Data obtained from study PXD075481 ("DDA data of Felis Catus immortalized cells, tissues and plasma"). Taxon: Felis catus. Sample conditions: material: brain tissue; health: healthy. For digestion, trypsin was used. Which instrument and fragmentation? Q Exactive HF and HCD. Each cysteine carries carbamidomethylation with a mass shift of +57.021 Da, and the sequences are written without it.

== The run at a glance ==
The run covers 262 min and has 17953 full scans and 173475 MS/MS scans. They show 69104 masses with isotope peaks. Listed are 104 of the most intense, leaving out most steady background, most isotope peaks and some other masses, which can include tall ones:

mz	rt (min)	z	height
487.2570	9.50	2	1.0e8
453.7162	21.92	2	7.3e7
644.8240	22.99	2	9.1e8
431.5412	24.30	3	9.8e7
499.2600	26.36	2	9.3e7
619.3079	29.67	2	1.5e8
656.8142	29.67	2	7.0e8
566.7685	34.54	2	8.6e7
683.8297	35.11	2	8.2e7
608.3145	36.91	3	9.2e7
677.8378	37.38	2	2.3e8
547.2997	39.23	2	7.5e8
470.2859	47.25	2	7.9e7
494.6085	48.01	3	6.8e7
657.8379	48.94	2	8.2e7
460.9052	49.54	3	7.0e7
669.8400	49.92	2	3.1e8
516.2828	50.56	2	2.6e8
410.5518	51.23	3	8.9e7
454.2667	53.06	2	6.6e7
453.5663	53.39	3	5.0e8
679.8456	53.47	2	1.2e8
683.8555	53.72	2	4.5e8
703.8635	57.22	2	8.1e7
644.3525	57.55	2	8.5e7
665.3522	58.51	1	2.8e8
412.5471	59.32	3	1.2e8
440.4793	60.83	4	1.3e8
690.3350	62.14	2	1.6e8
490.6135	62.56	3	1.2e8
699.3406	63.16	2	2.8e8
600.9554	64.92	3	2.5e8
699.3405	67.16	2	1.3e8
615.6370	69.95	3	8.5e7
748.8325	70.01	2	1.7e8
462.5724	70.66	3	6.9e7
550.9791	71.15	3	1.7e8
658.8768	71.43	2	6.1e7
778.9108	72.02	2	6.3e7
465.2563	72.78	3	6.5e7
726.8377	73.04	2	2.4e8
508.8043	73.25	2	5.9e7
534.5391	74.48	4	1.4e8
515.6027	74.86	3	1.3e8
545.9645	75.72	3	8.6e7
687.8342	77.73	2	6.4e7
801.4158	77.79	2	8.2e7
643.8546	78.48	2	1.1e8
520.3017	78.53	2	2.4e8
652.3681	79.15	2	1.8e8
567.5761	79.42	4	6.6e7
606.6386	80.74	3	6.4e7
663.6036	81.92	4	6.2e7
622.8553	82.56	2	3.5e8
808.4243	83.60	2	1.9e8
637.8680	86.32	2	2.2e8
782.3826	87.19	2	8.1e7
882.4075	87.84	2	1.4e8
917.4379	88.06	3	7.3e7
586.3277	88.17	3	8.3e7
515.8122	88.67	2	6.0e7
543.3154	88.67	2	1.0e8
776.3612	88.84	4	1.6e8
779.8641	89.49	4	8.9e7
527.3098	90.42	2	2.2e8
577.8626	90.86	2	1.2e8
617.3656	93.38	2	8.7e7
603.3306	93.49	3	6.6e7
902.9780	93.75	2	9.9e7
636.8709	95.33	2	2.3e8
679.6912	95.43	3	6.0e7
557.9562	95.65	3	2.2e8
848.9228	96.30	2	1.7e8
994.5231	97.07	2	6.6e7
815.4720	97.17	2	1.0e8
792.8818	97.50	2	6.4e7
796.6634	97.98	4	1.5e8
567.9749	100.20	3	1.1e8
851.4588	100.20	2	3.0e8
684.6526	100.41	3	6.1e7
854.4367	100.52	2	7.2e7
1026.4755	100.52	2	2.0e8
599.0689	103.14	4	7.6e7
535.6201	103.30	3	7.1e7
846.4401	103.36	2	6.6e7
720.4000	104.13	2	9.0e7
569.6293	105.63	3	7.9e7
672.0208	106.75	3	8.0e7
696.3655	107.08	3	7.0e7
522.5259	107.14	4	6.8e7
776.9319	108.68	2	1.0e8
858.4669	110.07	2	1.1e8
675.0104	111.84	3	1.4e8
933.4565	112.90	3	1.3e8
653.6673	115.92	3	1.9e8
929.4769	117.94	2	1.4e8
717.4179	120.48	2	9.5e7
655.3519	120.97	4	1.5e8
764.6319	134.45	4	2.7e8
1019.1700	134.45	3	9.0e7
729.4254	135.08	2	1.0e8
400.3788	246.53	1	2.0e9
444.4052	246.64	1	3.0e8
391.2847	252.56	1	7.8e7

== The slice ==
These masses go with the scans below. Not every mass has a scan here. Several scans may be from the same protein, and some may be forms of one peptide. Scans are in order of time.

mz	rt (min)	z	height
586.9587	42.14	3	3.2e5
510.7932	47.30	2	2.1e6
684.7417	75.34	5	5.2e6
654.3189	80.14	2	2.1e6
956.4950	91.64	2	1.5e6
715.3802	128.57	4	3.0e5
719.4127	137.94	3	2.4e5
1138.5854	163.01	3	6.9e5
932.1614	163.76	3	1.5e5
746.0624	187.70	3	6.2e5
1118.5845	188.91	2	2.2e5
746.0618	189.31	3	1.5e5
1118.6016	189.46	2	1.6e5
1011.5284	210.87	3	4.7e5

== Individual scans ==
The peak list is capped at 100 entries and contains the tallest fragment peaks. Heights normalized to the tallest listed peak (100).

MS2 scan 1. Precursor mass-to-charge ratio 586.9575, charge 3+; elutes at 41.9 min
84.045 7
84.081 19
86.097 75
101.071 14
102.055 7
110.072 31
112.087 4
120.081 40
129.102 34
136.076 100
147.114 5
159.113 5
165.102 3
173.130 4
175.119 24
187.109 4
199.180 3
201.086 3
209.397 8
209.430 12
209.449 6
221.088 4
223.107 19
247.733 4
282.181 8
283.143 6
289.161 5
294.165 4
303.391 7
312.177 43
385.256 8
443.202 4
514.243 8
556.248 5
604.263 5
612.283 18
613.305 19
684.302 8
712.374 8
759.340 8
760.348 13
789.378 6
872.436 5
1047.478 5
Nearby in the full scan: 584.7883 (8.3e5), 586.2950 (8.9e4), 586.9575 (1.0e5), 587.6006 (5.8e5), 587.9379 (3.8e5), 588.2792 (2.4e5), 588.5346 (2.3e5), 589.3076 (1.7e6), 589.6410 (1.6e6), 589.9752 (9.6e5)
Top hit: AAYHAVVLSYGAEDHR
Reliability: 99%
Fragment assignments:
* 136.08 = immonium Y
* 86.10 = immonium L/I
* 312.18 = y(2)
* 110.07 = immonium H
* 175.12 = y(1)
* 613.31 = b(6)
* 712.37 = b(7)
* 684.30 = y(6)
* 514.24 = b(5)
* 84.05 = immonium E-H2O
* 102.06 = immonium E
* 556.25 = y(4)
* 1047.48 = y(9)
* 294.17 = y(2)-H2O
* 443.20 = b(4)
* 112.09 = immonium R-NH3
* 201.09 = internal-AE

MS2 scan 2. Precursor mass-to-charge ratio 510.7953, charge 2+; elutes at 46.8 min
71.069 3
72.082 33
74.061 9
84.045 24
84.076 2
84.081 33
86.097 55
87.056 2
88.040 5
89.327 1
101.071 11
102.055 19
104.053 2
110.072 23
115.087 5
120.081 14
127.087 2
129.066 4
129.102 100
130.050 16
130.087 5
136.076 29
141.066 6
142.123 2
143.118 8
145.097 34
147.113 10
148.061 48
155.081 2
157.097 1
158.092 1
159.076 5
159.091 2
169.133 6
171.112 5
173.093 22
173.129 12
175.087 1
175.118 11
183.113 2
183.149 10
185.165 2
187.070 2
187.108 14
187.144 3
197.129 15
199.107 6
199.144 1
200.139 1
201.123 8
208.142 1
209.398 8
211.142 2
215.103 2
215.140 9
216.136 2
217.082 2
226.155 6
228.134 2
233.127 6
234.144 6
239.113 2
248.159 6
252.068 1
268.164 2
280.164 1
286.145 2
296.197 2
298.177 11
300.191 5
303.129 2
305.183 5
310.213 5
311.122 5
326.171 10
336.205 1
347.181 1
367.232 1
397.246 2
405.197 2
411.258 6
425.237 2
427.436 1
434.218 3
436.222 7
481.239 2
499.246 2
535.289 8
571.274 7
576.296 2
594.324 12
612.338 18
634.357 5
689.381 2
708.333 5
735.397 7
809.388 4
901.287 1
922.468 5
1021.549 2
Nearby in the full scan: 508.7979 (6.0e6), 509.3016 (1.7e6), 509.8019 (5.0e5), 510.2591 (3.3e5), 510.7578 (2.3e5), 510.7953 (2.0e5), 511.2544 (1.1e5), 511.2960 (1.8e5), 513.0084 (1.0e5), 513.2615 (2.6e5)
Top hit: TALTVVMASK
Reliability: 99%
Fragment assignments:
* 129.10 = y(1)-H2O
* 86.10 = immonium L/I
* 145.10 = a(2)
* 84.08 = immonium K-NH3
* 72.08 = immonium V
* 173.09 = b(2)
* 147.11 = y(1)
* 74.06 = a(1)
* 535.29 = y(5)
* 436.22 = y(4)
* 735.40 = y(7)
* 234.14 = y(2)
* 634.36 = y(6)
* 300.19 = internal-TVV
* 130.09 = y(1)-NH3
* 305.18 = y(3)
* 155.08 = b(2)-H2O
* 216.14 = y(2)-H2O
* 104.05 = immonium M
* 268.16 = b(3)-H2O

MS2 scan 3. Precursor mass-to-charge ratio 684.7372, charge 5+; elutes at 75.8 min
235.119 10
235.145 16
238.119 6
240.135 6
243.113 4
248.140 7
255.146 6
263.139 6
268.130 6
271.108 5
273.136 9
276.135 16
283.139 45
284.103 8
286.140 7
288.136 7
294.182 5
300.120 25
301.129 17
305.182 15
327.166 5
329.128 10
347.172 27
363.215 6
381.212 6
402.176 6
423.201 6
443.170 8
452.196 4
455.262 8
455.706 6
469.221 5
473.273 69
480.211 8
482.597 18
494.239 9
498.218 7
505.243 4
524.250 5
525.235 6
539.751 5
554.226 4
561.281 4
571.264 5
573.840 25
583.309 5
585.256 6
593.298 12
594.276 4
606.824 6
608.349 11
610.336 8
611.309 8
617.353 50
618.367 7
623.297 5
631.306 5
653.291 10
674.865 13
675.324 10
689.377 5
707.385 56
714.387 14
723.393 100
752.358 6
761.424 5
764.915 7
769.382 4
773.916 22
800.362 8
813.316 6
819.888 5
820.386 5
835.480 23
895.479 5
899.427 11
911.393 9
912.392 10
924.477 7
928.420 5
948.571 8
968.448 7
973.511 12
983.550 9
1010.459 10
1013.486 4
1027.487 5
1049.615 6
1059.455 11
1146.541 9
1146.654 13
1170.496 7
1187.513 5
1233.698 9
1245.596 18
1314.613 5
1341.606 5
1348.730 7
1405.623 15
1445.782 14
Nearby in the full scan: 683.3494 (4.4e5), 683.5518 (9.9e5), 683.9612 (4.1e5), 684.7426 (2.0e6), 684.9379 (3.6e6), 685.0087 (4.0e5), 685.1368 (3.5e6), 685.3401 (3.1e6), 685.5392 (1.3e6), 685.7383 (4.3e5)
Top hit: AFQFVETHGEVCPANWTPDSPTIKPHPAASK
Reliability: 99%
Fragment assignments:
* 723.39 = y(14)^2
* 473.27 = y(5)
* 707.39 = y(7)
* 617.35 = y(12)^2
* 283.14 = internal-PAN
* 347.17 = b(3)
* 300.12 = internal-PDS
* 573.84 = y(11)^2
* 835.48 = y(8)
* 773.92 = y(15)^2
* 482.60 = y(14)^3
* 1245.60 = b(11)
* 301.13 = internal-NW
* 276.14 = internal-FQ
* 1405.62 = b(12)
* 305.18 = y(3)
* 714.39 = y(14)-H2O^2
* 1445.78 = y(14)
* 1146.65 = y(11)
* 674.87 = y(13)^2
* 608.35 = y(12)-H2O^2
* 235.12 = internal-PH
* 329.13 = internal-CPA
* 273.14 = internal-NW-CO
* 1233.70 = y(12)
* 494.24 = b(4)
* 611.31 = internal-PDSPTI
* 610.34 = y(6)
* 455.26 = y(5)-H2O
* 443.17 = internal-CPAN
* 948.57 = y(9)
* 248.14 = internal-FQ-CO
* 764.92 = y(15)-H2O^2
* 288.14 = internal-WT
* 498.22 = internal-PDSPT
* 1348.73 = y(13)
* 286.14 = internal-GEV
* 1049.62 = y(10)
* 402.18 = internal-NWT
* 240.14 = internal-PAA
* 363.22 = internal-KPH
* 423.20 = internal-FQF
* 268.13 = internal-GEV-H2O
* 689.38 = y(7)-H2O
* 469.22 = internal-PANW
* 327.17 = internal-PAAS
* 623.30 = b(11)^2
* 928.42 = b(16)-H2O^2
* 561.28 = internal-PHPAAS

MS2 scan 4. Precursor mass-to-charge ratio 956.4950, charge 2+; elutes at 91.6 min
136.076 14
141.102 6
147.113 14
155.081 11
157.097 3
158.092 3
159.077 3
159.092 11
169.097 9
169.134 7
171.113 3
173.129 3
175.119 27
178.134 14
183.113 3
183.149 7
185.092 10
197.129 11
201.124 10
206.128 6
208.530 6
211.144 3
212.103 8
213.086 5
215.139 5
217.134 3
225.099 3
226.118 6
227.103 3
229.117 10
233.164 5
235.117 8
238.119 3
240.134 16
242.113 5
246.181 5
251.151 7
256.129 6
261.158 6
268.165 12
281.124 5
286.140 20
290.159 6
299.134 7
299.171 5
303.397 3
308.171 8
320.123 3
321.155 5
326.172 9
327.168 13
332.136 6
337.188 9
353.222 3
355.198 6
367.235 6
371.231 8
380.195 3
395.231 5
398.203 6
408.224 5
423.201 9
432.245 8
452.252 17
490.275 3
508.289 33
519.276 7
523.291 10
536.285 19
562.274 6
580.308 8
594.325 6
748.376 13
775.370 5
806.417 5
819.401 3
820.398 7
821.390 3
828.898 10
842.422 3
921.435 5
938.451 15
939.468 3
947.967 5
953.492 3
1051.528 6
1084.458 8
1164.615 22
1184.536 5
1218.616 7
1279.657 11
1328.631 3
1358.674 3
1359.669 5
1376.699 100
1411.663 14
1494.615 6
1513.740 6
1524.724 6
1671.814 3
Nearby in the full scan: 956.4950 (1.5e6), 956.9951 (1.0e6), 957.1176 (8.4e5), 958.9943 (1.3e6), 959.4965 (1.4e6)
Top hit: LDGLHPDLIYNVSWNR
Reliability: 99%
Fragment assignments:
* 1376.70 = y(11)
* 508.29 = a(5)
* 175.12 = y(1)
* 1164.62 = y(9)
* 286.14 = b(3)
* 536.29 = b(5)
* 938.45 = y(7)
* 136.08 = immonium Y
* 748.38 = b(7)
* 159.09 = immonium W
* 1279.66 = y(10)
* 201.12 = a(2)
* 229.12 = b(2)
* 423.20 = internal-DGLH
* 326.17 = internal-PDL
* 308.17 = internal-GLH
* 1051.53 = y(8)
* 1513.74 = y(12)
* 562.27 = y(4)
* 947.97 = precursor-NH3^2
* 921.44 = y(7)-NH3
* 775.37 = y(6)
* 1359.67 = y(11)-NH3
* 158.09 = y(1)-NH3
* 842.42 = y(14)^2
* 1358.67 = y(11)-H2O

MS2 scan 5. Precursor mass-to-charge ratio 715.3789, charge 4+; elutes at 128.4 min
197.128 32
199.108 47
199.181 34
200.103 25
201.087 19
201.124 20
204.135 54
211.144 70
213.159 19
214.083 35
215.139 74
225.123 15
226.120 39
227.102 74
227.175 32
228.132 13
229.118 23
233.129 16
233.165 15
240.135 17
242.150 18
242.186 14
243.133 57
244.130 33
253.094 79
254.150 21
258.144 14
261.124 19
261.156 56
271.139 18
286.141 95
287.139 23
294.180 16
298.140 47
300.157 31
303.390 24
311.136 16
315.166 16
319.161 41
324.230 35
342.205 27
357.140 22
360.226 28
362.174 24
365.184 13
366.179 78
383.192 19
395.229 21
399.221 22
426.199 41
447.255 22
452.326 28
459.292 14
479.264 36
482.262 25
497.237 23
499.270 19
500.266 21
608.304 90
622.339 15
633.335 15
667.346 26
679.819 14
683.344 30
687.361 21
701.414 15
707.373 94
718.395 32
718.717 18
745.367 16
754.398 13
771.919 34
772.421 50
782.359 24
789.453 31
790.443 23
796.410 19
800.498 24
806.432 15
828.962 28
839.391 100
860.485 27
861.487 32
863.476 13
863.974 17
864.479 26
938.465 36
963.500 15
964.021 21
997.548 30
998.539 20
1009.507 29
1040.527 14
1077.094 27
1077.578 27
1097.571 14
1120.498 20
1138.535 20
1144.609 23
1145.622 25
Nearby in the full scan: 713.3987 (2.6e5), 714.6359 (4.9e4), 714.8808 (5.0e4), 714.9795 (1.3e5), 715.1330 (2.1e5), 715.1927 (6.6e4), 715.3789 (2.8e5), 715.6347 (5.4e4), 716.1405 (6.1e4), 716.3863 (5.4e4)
Top hit: GVEITGFPEAQ[Deamidated]ALGLEVFHAGTALKDGK via the M+2 peak
Reliability: 50%
Other candidates: GVEITGFPEAQALGLEVFHAGTALKDGK via the M+3 peak, probability 40%
The 1 Da shift has two readings: isotope or deamidation.
Fragment assignments (best match):
* 286.14 = b(3)
* 204.14 = y(2)
* 772.42 = y(8)-NH3
* 319.16 = y(3)
* 771.92 = y(15)^2
* 861.49 = y(9)+i
* 789.45 = y(8)
* 997.55 = y(10)
* 860.49 = y(9)
* 864.48 = y(17)^2+i
* 482.26 = b(5)-H2O
* 1145.62 = y(11)+i
* 1144.61 = y(11)
* 399.22 = b(4)
* 447.26 = y(4)
* 500.27 = b(5)
* 395.23 = y(8)^2
* 964.02 = y(19)^2
* 499.27 = y(10)^2
* 863.97 = y(17)^2
* 622.34 = y(12)^2
* 258.14 = a(3)

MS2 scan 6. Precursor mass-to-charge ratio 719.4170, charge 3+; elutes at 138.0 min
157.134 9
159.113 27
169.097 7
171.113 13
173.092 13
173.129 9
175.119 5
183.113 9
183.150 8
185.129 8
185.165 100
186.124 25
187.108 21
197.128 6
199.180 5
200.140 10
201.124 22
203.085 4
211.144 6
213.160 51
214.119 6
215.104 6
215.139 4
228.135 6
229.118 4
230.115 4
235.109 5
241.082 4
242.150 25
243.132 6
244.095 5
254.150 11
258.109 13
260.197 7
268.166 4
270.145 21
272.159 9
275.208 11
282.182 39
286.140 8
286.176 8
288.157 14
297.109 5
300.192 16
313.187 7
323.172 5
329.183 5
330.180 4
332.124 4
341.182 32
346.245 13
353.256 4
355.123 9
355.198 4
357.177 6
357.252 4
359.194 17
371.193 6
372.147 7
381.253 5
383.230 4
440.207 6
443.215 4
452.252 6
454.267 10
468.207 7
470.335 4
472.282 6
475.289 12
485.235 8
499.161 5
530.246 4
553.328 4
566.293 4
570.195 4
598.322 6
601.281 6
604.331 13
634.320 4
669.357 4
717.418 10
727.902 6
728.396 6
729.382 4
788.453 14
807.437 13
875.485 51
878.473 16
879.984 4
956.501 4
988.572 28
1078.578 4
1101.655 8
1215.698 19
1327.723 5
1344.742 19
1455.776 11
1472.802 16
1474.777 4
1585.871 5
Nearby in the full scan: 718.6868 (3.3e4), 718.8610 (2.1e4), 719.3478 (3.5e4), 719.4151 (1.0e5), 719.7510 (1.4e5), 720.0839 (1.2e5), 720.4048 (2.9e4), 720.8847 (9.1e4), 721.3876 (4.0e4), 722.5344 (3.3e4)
Top hit: VLSVTAIQENLISALEEAKK
Reliability: 99%
Fragment assignments:
* 185.17 = a(2)
* 875.49 = y(8)
* 213.16 = b(2)
* 282.18 = b(3)-H2O
* 988.57 = y(9)
* 159.11 = internal-SV-CO
* 242.15 = internal-IQ
* 201.12 = internal-LS
* 187.11 = internal-SV
* 270.15 = internal-SVT-H2O
* 1344.74 = y(12)
* 1215.70 = y(11)
* 359.19 = internal-SVTA
* 300.19 = b(3)
* 1472.80 = y(13)
* 788.45 = y(7)
* 288.16 = internal-SVT
* 258.11 = internal-QE
* 173.09 = internal-TA
* 604.33 = y(5)
* 346.25 = y(3)
* 475.29 = y(4)
* 254.15 = internal-VTA-H2O
* 1455.78 = y(13)-NH3
* 275.21 = y(2)
* 200.14 = internal-AK
* 717.42 = y(6)
* 173.13 = internal-LS-CO
* 183.11 = internal-LS-H2O
* 272.16 = internal-VTA
* 157.13 = internal-AI-CO
* 1101.66 = y(10)
* 286.18 = internal-TAI
* 185.13 = internal-AI
* 485.24 = internal-IQEN
* 169.10 = internal-SV-H2O
* 313.19 = internal-AIQ
* 371.19 = internal-IQE
* 357.18 = internal-ENL
* 728.40 = y(13)-NH3^2
* 228.14 = internal-NL
* 727.90 = y(13)-H2O^2
* 329.18 = internal-EAK
* 1585.87 = y(14)
* 244.10 = internal-EN
* 381.25 = b(4)-H2O
* 1327.72 = y(12)-NH3
* 230.12 = internal-QE-CO
* 268.17 = internal-TAI-H2O
* 443.22 = internal-ALEE

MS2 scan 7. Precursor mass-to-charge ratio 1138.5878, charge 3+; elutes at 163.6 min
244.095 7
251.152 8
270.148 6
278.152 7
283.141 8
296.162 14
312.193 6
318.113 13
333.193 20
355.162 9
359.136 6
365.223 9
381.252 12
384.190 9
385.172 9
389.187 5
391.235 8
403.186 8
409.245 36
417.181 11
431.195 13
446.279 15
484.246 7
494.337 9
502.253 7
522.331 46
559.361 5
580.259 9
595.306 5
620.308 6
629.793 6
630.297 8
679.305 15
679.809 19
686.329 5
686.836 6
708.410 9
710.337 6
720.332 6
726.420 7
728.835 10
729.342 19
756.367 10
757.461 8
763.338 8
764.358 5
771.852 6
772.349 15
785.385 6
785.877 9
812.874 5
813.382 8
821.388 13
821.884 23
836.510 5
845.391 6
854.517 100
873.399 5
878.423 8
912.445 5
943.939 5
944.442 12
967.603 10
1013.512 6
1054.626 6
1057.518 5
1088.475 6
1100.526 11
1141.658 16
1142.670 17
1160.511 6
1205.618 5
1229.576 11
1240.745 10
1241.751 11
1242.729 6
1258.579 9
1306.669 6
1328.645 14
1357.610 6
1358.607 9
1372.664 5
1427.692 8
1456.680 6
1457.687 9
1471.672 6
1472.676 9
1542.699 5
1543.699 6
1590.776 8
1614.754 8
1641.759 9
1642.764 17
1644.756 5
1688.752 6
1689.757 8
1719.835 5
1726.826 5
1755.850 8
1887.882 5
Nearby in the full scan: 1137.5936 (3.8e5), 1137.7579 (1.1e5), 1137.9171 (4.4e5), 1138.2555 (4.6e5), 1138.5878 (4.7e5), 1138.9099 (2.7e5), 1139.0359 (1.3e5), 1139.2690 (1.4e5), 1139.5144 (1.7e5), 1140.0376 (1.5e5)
Top hit: ENALVQMADASQAQLAMNHLSGQRLYGKVLR via the M+1 peak
Reliability: 15%
Other candidates: ENALVQMADASQAQLAMN[Deamidated]HLSGQRLYGKVLR, probability 10%; AAVSGLM[Oxidation]RRPLEQVTVREAINQGMDEELER, probability 10%
Fragment assignments (best match):
* 1642.76 = b(16)+i
* 1258.58 = b(12)
* 1457.69 = b(14)
* 1641.76 = b(16)
* 244.10 = b(2)

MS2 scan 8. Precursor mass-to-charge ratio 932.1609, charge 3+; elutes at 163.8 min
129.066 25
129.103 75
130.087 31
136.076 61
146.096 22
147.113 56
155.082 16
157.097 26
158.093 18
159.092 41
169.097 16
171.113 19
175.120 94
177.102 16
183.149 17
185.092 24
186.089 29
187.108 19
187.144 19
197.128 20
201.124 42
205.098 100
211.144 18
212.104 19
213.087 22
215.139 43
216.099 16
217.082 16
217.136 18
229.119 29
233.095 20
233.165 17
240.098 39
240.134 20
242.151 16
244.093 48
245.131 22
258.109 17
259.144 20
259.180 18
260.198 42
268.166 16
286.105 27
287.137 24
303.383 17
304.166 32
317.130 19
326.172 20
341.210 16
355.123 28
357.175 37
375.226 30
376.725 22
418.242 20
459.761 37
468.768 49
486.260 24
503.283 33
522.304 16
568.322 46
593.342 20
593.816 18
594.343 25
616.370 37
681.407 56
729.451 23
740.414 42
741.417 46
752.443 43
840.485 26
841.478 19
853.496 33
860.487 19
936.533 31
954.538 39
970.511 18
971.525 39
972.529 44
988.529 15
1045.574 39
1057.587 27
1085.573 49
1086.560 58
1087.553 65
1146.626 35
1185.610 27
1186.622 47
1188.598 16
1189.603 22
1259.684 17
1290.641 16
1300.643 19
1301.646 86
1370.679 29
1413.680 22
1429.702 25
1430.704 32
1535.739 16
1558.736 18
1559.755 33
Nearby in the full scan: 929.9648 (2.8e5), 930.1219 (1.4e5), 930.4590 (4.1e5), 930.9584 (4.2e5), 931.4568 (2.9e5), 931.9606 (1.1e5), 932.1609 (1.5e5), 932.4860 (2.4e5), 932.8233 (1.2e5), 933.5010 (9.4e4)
Top hit: RGPTGVIATTMTDSFLTGQMLLQDLK
Reliability: 99%
Fragment assignments:
* 1301.65 = b(13)
* 129.10 = y(1)-H2O
* 681.41 = b(7)
* 147.11 = y(1)
* 1085.57 = b(11)
* 468.77 = b(10)-H2O^2
* 1186.62 = b(12)
* 568.32 = b(6)
* 972.53 = y(8)-NH3+i
* 752.44 = b(8)
* 260.20 = y(2)
* 971.53 = y(8)-NH3
* 1045.57 = y(9)
* 954.54 = b(10)
* 616.37 = y(5)
* 357.18 = internal-LQD
* 1146.63 = y(10)
* 853.50 = b(9)
* 503.28 = y(4)
* 936.53 = b(10)-H2O
* 130.09 = y(1)-NH3
* 375.23 = y(3)
* 1370.68 = b(14)-H2O
* 1057.59 = a(11)
* 486.26 = y(4)-NH3
* 287.14 = internal-TGQ
* 729.45 = y(6)
* 376.73 = b(8)^2
* 418.24 = b(9)-H2O^2
* 317.13 = internal-GQM
* 860.49 = y(7)
* 593.82 = b(12)^2
* 1259.68 = y(11)
* 341.21 = b(7)^2
* 1535.74 = b(15)

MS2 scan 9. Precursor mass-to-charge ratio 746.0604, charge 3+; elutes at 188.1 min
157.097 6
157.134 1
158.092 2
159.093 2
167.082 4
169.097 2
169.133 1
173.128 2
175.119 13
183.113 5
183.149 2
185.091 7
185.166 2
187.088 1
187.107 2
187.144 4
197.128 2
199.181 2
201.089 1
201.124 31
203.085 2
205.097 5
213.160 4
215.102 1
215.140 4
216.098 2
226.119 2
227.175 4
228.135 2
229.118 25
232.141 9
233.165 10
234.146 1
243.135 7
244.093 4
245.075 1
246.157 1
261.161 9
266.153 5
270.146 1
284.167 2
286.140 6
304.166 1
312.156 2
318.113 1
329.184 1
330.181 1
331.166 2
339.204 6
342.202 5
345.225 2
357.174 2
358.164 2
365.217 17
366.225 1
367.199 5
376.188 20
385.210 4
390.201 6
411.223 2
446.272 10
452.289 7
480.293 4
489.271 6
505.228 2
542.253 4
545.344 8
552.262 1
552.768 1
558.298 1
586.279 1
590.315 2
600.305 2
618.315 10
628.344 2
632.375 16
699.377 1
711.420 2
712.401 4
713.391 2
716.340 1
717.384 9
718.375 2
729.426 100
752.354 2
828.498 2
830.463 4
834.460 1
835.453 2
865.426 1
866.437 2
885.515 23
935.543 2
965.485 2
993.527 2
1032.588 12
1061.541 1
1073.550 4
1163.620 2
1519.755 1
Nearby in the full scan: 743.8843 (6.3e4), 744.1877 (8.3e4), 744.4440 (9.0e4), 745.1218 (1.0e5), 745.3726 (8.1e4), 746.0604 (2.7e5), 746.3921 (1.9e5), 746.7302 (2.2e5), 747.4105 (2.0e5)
Top hit: DLFLEVLGDAMFGVPSVTVAR
Reliability: 99%
Fragment assignments:
* 729.43 = y(7)
* 201.12 = a(2)
* 229.12 = b(2)
* 885.52 = y(9)
* 376.19 = b(3)
* 365.22 = y(7)^2
* 632.38 = y(6)
* 175.12 = y(1)
* 1032.59 = y(10)
* 446.27 = y(4)
* 618.32 = b(5)
* 233.17 = internal-LF-CO
* 261.16 = internal-LF
* 717.38 = b(6)
* 545.34 = y(5)
* 243.14 = internal-LE
* 185.09 = internal-PS
* 489.27 = b(4)
* 286.14 = internal-LGD
* 390.20 = internal-FLE
* 157.10 = internal-GV
* 205.10 = internal-FG
* 342.20 = internal-LEV
* 1073.55 = b(10)
* 215.14 = internal-LE-CO
* 385.21 = internal-VLGD
* 712.40 = y(7)-NH3
* 244.09 = internal-GDA
* 213.16 = internal-VL
* 167.08 = internal-PS-H2O
* 830.46 = b(7)
* 711.42 = y(7)-H2O
* 197.13 = internal-VP
* 590.32 = a(5)
* 185.17 = internal-VL-CO
* 828.50 = y(8)
* 345.23 = y(3)
* 187.11 = internal-SV
* 169.10 = internal-SV-H2O
* 1163.62 = y(11)
* 600.31 = b(5)-H2O
* 158.09 = y(1)-NH3
* 203.09 = internal-AM
* 246.16 = y(2)
* 169.13 = internal-VP-CO
* 318.11 = internal-DAM
* 304.17 = internal-FGV
* 699.38 = b(6)-H2O

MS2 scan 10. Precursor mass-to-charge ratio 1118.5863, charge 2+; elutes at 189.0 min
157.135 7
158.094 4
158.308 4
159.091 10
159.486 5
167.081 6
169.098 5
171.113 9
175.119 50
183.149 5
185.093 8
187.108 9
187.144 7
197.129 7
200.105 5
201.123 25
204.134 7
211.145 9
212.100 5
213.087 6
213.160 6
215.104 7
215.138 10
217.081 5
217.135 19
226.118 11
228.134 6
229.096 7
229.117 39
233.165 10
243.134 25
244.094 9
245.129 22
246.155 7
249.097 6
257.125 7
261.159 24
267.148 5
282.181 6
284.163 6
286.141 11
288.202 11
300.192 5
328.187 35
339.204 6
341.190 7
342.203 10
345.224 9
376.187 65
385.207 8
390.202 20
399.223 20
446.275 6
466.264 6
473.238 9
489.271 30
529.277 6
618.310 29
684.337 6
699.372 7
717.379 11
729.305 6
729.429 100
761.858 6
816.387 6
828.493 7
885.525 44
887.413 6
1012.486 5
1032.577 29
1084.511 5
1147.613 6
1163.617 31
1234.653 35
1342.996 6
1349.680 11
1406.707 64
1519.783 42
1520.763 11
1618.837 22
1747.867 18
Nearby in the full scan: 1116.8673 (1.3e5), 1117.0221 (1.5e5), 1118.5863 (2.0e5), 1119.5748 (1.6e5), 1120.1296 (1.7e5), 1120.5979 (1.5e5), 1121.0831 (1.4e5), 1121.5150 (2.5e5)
The same neutral mass as scan 9, at another charge. Shared peaks include scan 9's y(2), y(3), y(4), y(7), y(8), y(9), y(10) and y(11).
Top hit: DLFLEVLGDAMFGVPSVTVAR
Reliability: 99%
Fragment assignments:
* 729.43 = y(7)
* 376.19 = b(3)
* 1406.71 = y(14)
* 175.12 = y(1)
* 885.53 = y(9)
* 1519.78 = y(15)
* 229.12 = b(2)
* 1234.65 = y(12)
* 1163.62 = y(11)
* 489.27 = b(4)
* 618.31 = b(5)
* 1032.58 = y(10)
* 201.12 = a(2)
* 243.13 = internal-LE
* 261.16 = internal-LF
* 1618.84 = y(16)
* 390.20 = internal-FLE
* 399.22 = internal-EVLG
* 717.38 = b(6)
* 1349.68 = y(13)
* 286.14 = internal-LGD
* 342.20 = internal-LEV
* 215.14 = internal-LE-CO
* 233.17 = internal-LF-CO
* 244.09 = internal-GDA
* 171.11 = internal-LG
* 345.22 = y(3)
* 187.11 = internal-SV
* 385.21 = internal-VLGD
* 828.49 = y(8)
* 246.16 = y(2)
* 197.13 = internal-VP
* 699.37 = b(6)-H2O
* 213.16 = internal-VL
* 282.18 = internal-VTV-H2O
* 446.28 = y(4)
* 300.19 = internal-VTV
* 169.10 = internal-SV-H2O
* 158.09 = y(1)-NH3

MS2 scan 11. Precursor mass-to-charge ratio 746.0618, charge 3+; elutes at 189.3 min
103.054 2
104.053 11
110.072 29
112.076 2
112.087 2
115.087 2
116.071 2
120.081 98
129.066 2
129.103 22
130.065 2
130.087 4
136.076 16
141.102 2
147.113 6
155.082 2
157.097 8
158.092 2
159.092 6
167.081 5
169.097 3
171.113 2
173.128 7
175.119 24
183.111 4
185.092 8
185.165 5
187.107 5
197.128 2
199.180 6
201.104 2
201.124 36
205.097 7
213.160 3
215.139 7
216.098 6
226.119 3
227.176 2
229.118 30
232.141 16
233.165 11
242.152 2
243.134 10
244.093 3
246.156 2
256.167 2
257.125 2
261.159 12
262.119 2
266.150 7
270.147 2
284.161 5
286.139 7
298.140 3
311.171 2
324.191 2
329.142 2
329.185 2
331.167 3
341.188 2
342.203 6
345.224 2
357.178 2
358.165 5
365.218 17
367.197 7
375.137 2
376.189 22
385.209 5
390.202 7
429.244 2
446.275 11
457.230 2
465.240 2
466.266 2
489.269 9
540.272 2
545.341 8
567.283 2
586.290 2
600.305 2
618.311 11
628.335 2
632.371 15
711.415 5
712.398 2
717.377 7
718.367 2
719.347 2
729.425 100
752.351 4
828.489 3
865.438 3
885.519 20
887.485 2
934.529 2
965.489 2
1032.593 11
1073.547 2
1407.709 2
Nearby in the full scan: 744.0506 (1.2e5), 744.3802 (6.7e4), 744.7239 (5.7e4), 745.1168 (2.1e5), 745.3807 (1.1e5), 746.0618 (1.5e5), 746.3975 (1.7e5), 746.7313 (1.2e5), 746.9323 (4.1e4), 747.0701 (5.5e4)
Same precursor as scan 9. The peaks in common include scan 9's y(4), y(5), y(6), y(7), y(7)^2, y(8), y(9) and y(10).
Top hit: DLFLEVLGDAMFGVPSVTVAR
Reliability: 99%
Fragment assignments:
* 729.43 = y(7)
* 120.08 = immonium F
* 201.12 = a(2)
* 229.12 = b(2)
* 175.12 = y(1)
* 129.10 = internal-GV-CO
* 376.19 = b(3)
* 885.52 = y(9)
* 365.22 = y(7)^2
* 632.37 = y(6)
* 261.16 = internal-LF
* 1032.59 = y(10)
* 618.31 = b(5)
* 446.28 = y(4)
* 104.05 = immonium M
* 233.17 = internal-LF-CO
* 243.13 = internal-LE
* 489.27 = b(4)
* 157.10 = internal-GV
* 545.34 = y(5)
* 185.09 = internal-PS
* 286.14 = internal-LGD
* 717.38 = b(6)
* 205.10 = internal-FG
* 266.15 = internal-VPS-H2O
* 390.20 = internal-FLE
* 215.14 = internal-LE-CO
* 342.20 = internal-LEV
* 385.21 = internal-VLGD
* 284.16 = internal-VPS
* 187.11 = internal-SV
* 711.42 = y(7)-H2O
* 167.08 = internal-PS-H2O
* 185.17 = internal-VL-CO
* 213.16 = internal-VL
* 169.10 = internal-SV-H2O
* 865.44 = y(17)-H2O^2
* 828.49 = y(8)
* 244.09 = internal-GDA
* 712.40 = y(7)-NH3
* 158.09 = y(1)-NH3
* 112.09 = immonium R-NH3
* 197.13 = internal-VP
* 1073.55 = b(10)
* 357.18 = internal-LGDA
* 429.24 = y(4)-NH3
* 246.16 = y(2)
* 171.11 = internal-LG
* 600.31 = b(5)-H2O
* 887.49 = b(8)
* 324.19 = internal-LEV-H2O
* 345.22 = y(3)

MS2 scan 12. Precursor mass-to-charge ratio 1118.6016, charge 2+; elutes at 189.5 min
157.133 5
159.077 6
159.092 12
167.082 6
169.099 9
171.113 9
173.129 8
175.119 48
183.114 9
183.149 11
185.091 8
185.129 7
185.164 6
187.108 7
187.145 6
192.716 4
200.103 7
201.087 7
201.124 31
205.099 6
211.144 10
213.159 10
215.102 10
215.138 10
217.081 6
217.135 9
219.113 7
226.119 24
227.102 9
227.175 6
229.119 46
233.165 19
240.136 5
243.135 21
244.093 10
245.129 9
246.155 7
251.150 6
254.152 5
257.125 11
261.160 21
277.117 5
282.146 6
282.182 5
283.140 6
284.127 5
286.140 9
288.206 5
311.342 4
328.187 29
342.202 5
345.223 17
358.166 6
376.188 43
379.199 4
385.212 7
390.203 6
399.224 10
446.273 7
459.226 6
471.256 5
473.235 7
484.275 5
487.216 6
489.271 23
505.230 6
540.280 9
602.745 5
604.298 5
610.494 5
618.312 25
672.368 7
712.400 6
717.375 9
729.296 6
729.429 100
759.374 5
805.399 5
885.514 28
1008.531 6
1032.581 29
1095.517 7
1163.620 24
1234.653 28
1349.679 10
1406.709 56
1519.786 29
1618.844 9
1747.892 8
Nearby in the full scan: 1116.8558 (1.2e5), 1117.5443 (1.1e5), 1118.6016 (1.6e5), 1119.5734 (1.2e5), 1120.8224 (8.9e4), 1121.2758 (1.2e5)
The same neutral mass as scan 11, in a different charge state and at about the same time. The peaks in common include scan 11's b(6), y(1), y(2), y(3), y(4), y(7), y(9) and y(10).
Top hit: DLFLEVLGDAMFGVPSVTVAR
Reliability: 99%
Fragment assignments:
* 729.43 = y(7)
* 1406.71 = y(14)
* 175.12 = y(1)
* 229.12 = b(2)
* 376.19 = b(3)
* 201.12 = a(2)
* 1519.79 = y(15)
* 1032.58 = y(10)
* 885.51 = y(9)
* 1234.65 = y(12)
* 618.31 = b(5)
* 1163.62 = y(11)
* 489.27 = b(4)
* 243.14 = internal-LE
* 261.16 = internal-LF
* 233.17 = internal-LF-CO
* 345.22 = y(3)
* 399.22 = internal-EVLG
* 244.09 = internal-GDA
* 215.14 = internal-LE-CO
* 1349.68 = y(13)
* 213.16 = internal-VL
* 171.11 = internal-LG
* 1618.84 = y(16)
* 169.10 = internal-SV-H2O
* 286.14 = internal-LGD
* 717.38 = b(6)
* 185.09 = internal-PS
* 1747.89 = y(17)
* 246.16 = y(2)
* 187.11 = internal-SV
* 446.27 = y(4)
* 712.40 = y(7)-NH3
* 185.16 = internal-VL-CO
* 167.08 = internal-PS-H2O
* 390.20 = internal-FLE
* 471.26 = b(4)-H2O
* 254.15 = internal-GVP
* 342.20 = internal-LEV
* 484.28 = internal-PSVTV

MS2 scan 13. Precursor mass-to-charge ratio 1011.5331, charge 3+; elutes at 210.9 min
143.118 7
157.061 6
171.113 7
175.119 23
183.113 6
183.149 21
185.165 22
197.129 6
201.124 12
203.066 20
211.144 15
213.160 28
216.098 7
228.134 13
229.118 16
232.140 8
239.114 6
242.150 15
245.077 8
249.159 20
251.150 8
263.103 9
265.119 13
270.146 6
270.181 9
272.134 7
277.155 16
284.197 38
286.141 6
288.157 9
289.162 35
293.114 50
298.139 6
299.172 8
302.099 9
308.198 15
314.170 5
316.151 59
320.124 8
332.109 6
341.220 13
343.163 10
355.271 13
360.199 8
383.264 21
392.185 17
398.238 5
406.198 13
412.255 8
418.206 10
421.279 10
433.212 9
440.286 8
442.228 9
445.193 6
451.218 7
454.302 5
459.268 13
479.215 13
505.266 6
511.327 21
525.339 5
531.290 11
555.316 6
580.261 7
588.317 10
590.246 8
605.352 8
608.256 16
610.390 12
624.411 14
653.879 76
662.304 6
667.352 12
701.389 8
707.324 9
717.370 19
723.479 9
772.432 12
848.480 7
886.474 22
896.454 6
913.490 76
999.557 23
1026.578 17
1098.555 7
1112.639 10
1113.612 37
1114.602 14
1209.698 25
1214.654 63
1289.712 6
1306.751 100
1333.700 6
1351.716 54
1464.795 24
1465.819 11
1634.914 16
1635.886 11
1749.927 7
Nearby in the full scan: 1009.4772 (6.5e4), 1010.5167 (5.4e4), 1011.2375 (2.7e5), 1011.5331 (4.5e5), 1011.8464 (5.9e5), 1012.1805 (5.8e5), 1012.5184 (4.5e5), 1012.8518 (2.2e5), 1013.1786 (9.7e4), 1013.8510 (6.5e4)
Top hit: SDLYEVIQSTFDGLLHTSLPVWLENR
Reliability: 99%
Fragment assignments:
* 913.49 = y(7)
* 1214.65 = y(10)
* 316.15 = b(3)
* 1351.72 = y(11)
* 284.20 = internal-GLL
* 1113.61 = y(9)
* 289.16 = y(2)
* 1464.80 = y(12)
* 175.12 = y(1)
* 203.07 = b(2)
* 717.37 = y(5)
* 392.19 = internal-DLY
* 1026.58 = y(8)
* 608.26 = b(5)
* 1634.91 = y(14)
* 341.22 = internal-VIQ
* 406.20 = internal-LYE
* 479.22 = b(4)
* 667.35 = y(11)-H2O^2
* 531.29 = y(4)
* 418.21 = y(3)
* 288.16 = a(3)
* 433.21 = internal-FDGL
* 707.32 = b(6)
* 590.25 = b(5)-H2O
* 320.12 = internal-FDG
* 451.22 = a(4)
* 272.13 = y(2)-NH3
* 580.26 = a(5)
* 1749.93 = y(15)
* 1098.56 = y(19)-NH3^2
* 286.14 = internal-DGL
* 896.45 = y(7)-NH3
* 298.14 = b(3)-H2O
* 1333.70 = y(11)-H2O
* 505.27 = internal-LYEV

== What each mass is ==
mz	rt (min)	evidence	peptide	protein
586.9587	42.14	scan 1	AAYHAVVLSYGAEDHR	FDXR
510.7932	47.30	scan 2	TALTVVMASK	GART
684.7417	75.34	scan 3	AFQFVETHGEVCPANWTPDSPTIKPHPAASK	PRDX3
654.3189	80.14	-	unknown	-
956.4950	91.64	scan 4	LDGLHPDLIYNVSWNR	CORO1B
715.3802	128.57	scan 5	GVEITGFPEAQ[Deamidated]ALGLEVFHAGTALKDGK via the M+2 peak (uncertain)	GART
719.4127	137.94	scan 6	VLSVTAIQENLISALEEAKK	GART
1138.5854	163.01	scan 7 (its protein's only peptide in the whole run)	ENALVQMADASQAQLAMNHLSGQRLYGKVLR via the M+1 peak (only a guess)	PTBP3, if the peptide is right (rests on one peptide)
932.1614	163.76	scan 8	RGPTGVIATTMTDSFLTGQMLLQDLK	FDXR
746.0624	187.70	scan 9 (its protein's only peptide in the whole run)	DLFLEVLGDAMFGVPSVTVAR	CES1 (rests on one peptide)
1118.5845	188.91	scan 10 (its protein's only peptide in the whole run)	DLFLEVLGDAMFGVPSVTVAR	CES1 (rests on one peptide)
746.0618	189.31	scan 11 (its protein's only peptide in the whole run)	DLFLEVLGDAMFGVPSVTVAR	CES1 (rests on one peptide)
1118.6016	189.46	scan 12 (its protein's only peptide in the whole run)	DLFLEVLGDAMFGVPSVTVAR	CES1 (rests on one peptide)
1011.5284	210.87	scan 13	SDLYEVIQSTFDGLLHTSLPVWLENR	GART

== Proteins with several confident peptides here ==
- Scans 1 and 8: 2 peptides of NADPH:adrenodoxin oxidoreductase, mitochondrial (FDXR, A0ABI8AL56). These scans cover residues 147-162 and 424-449 of its 514 residues.
- Scans 2, 5, 6 and 13: 4 peptides of Trifunctional purine biosynthetic protein adenosine-3 (GART, A0ABI7YY15). These scans cover residues 307-342, 351-378 and 386-405 of its 1009 residues.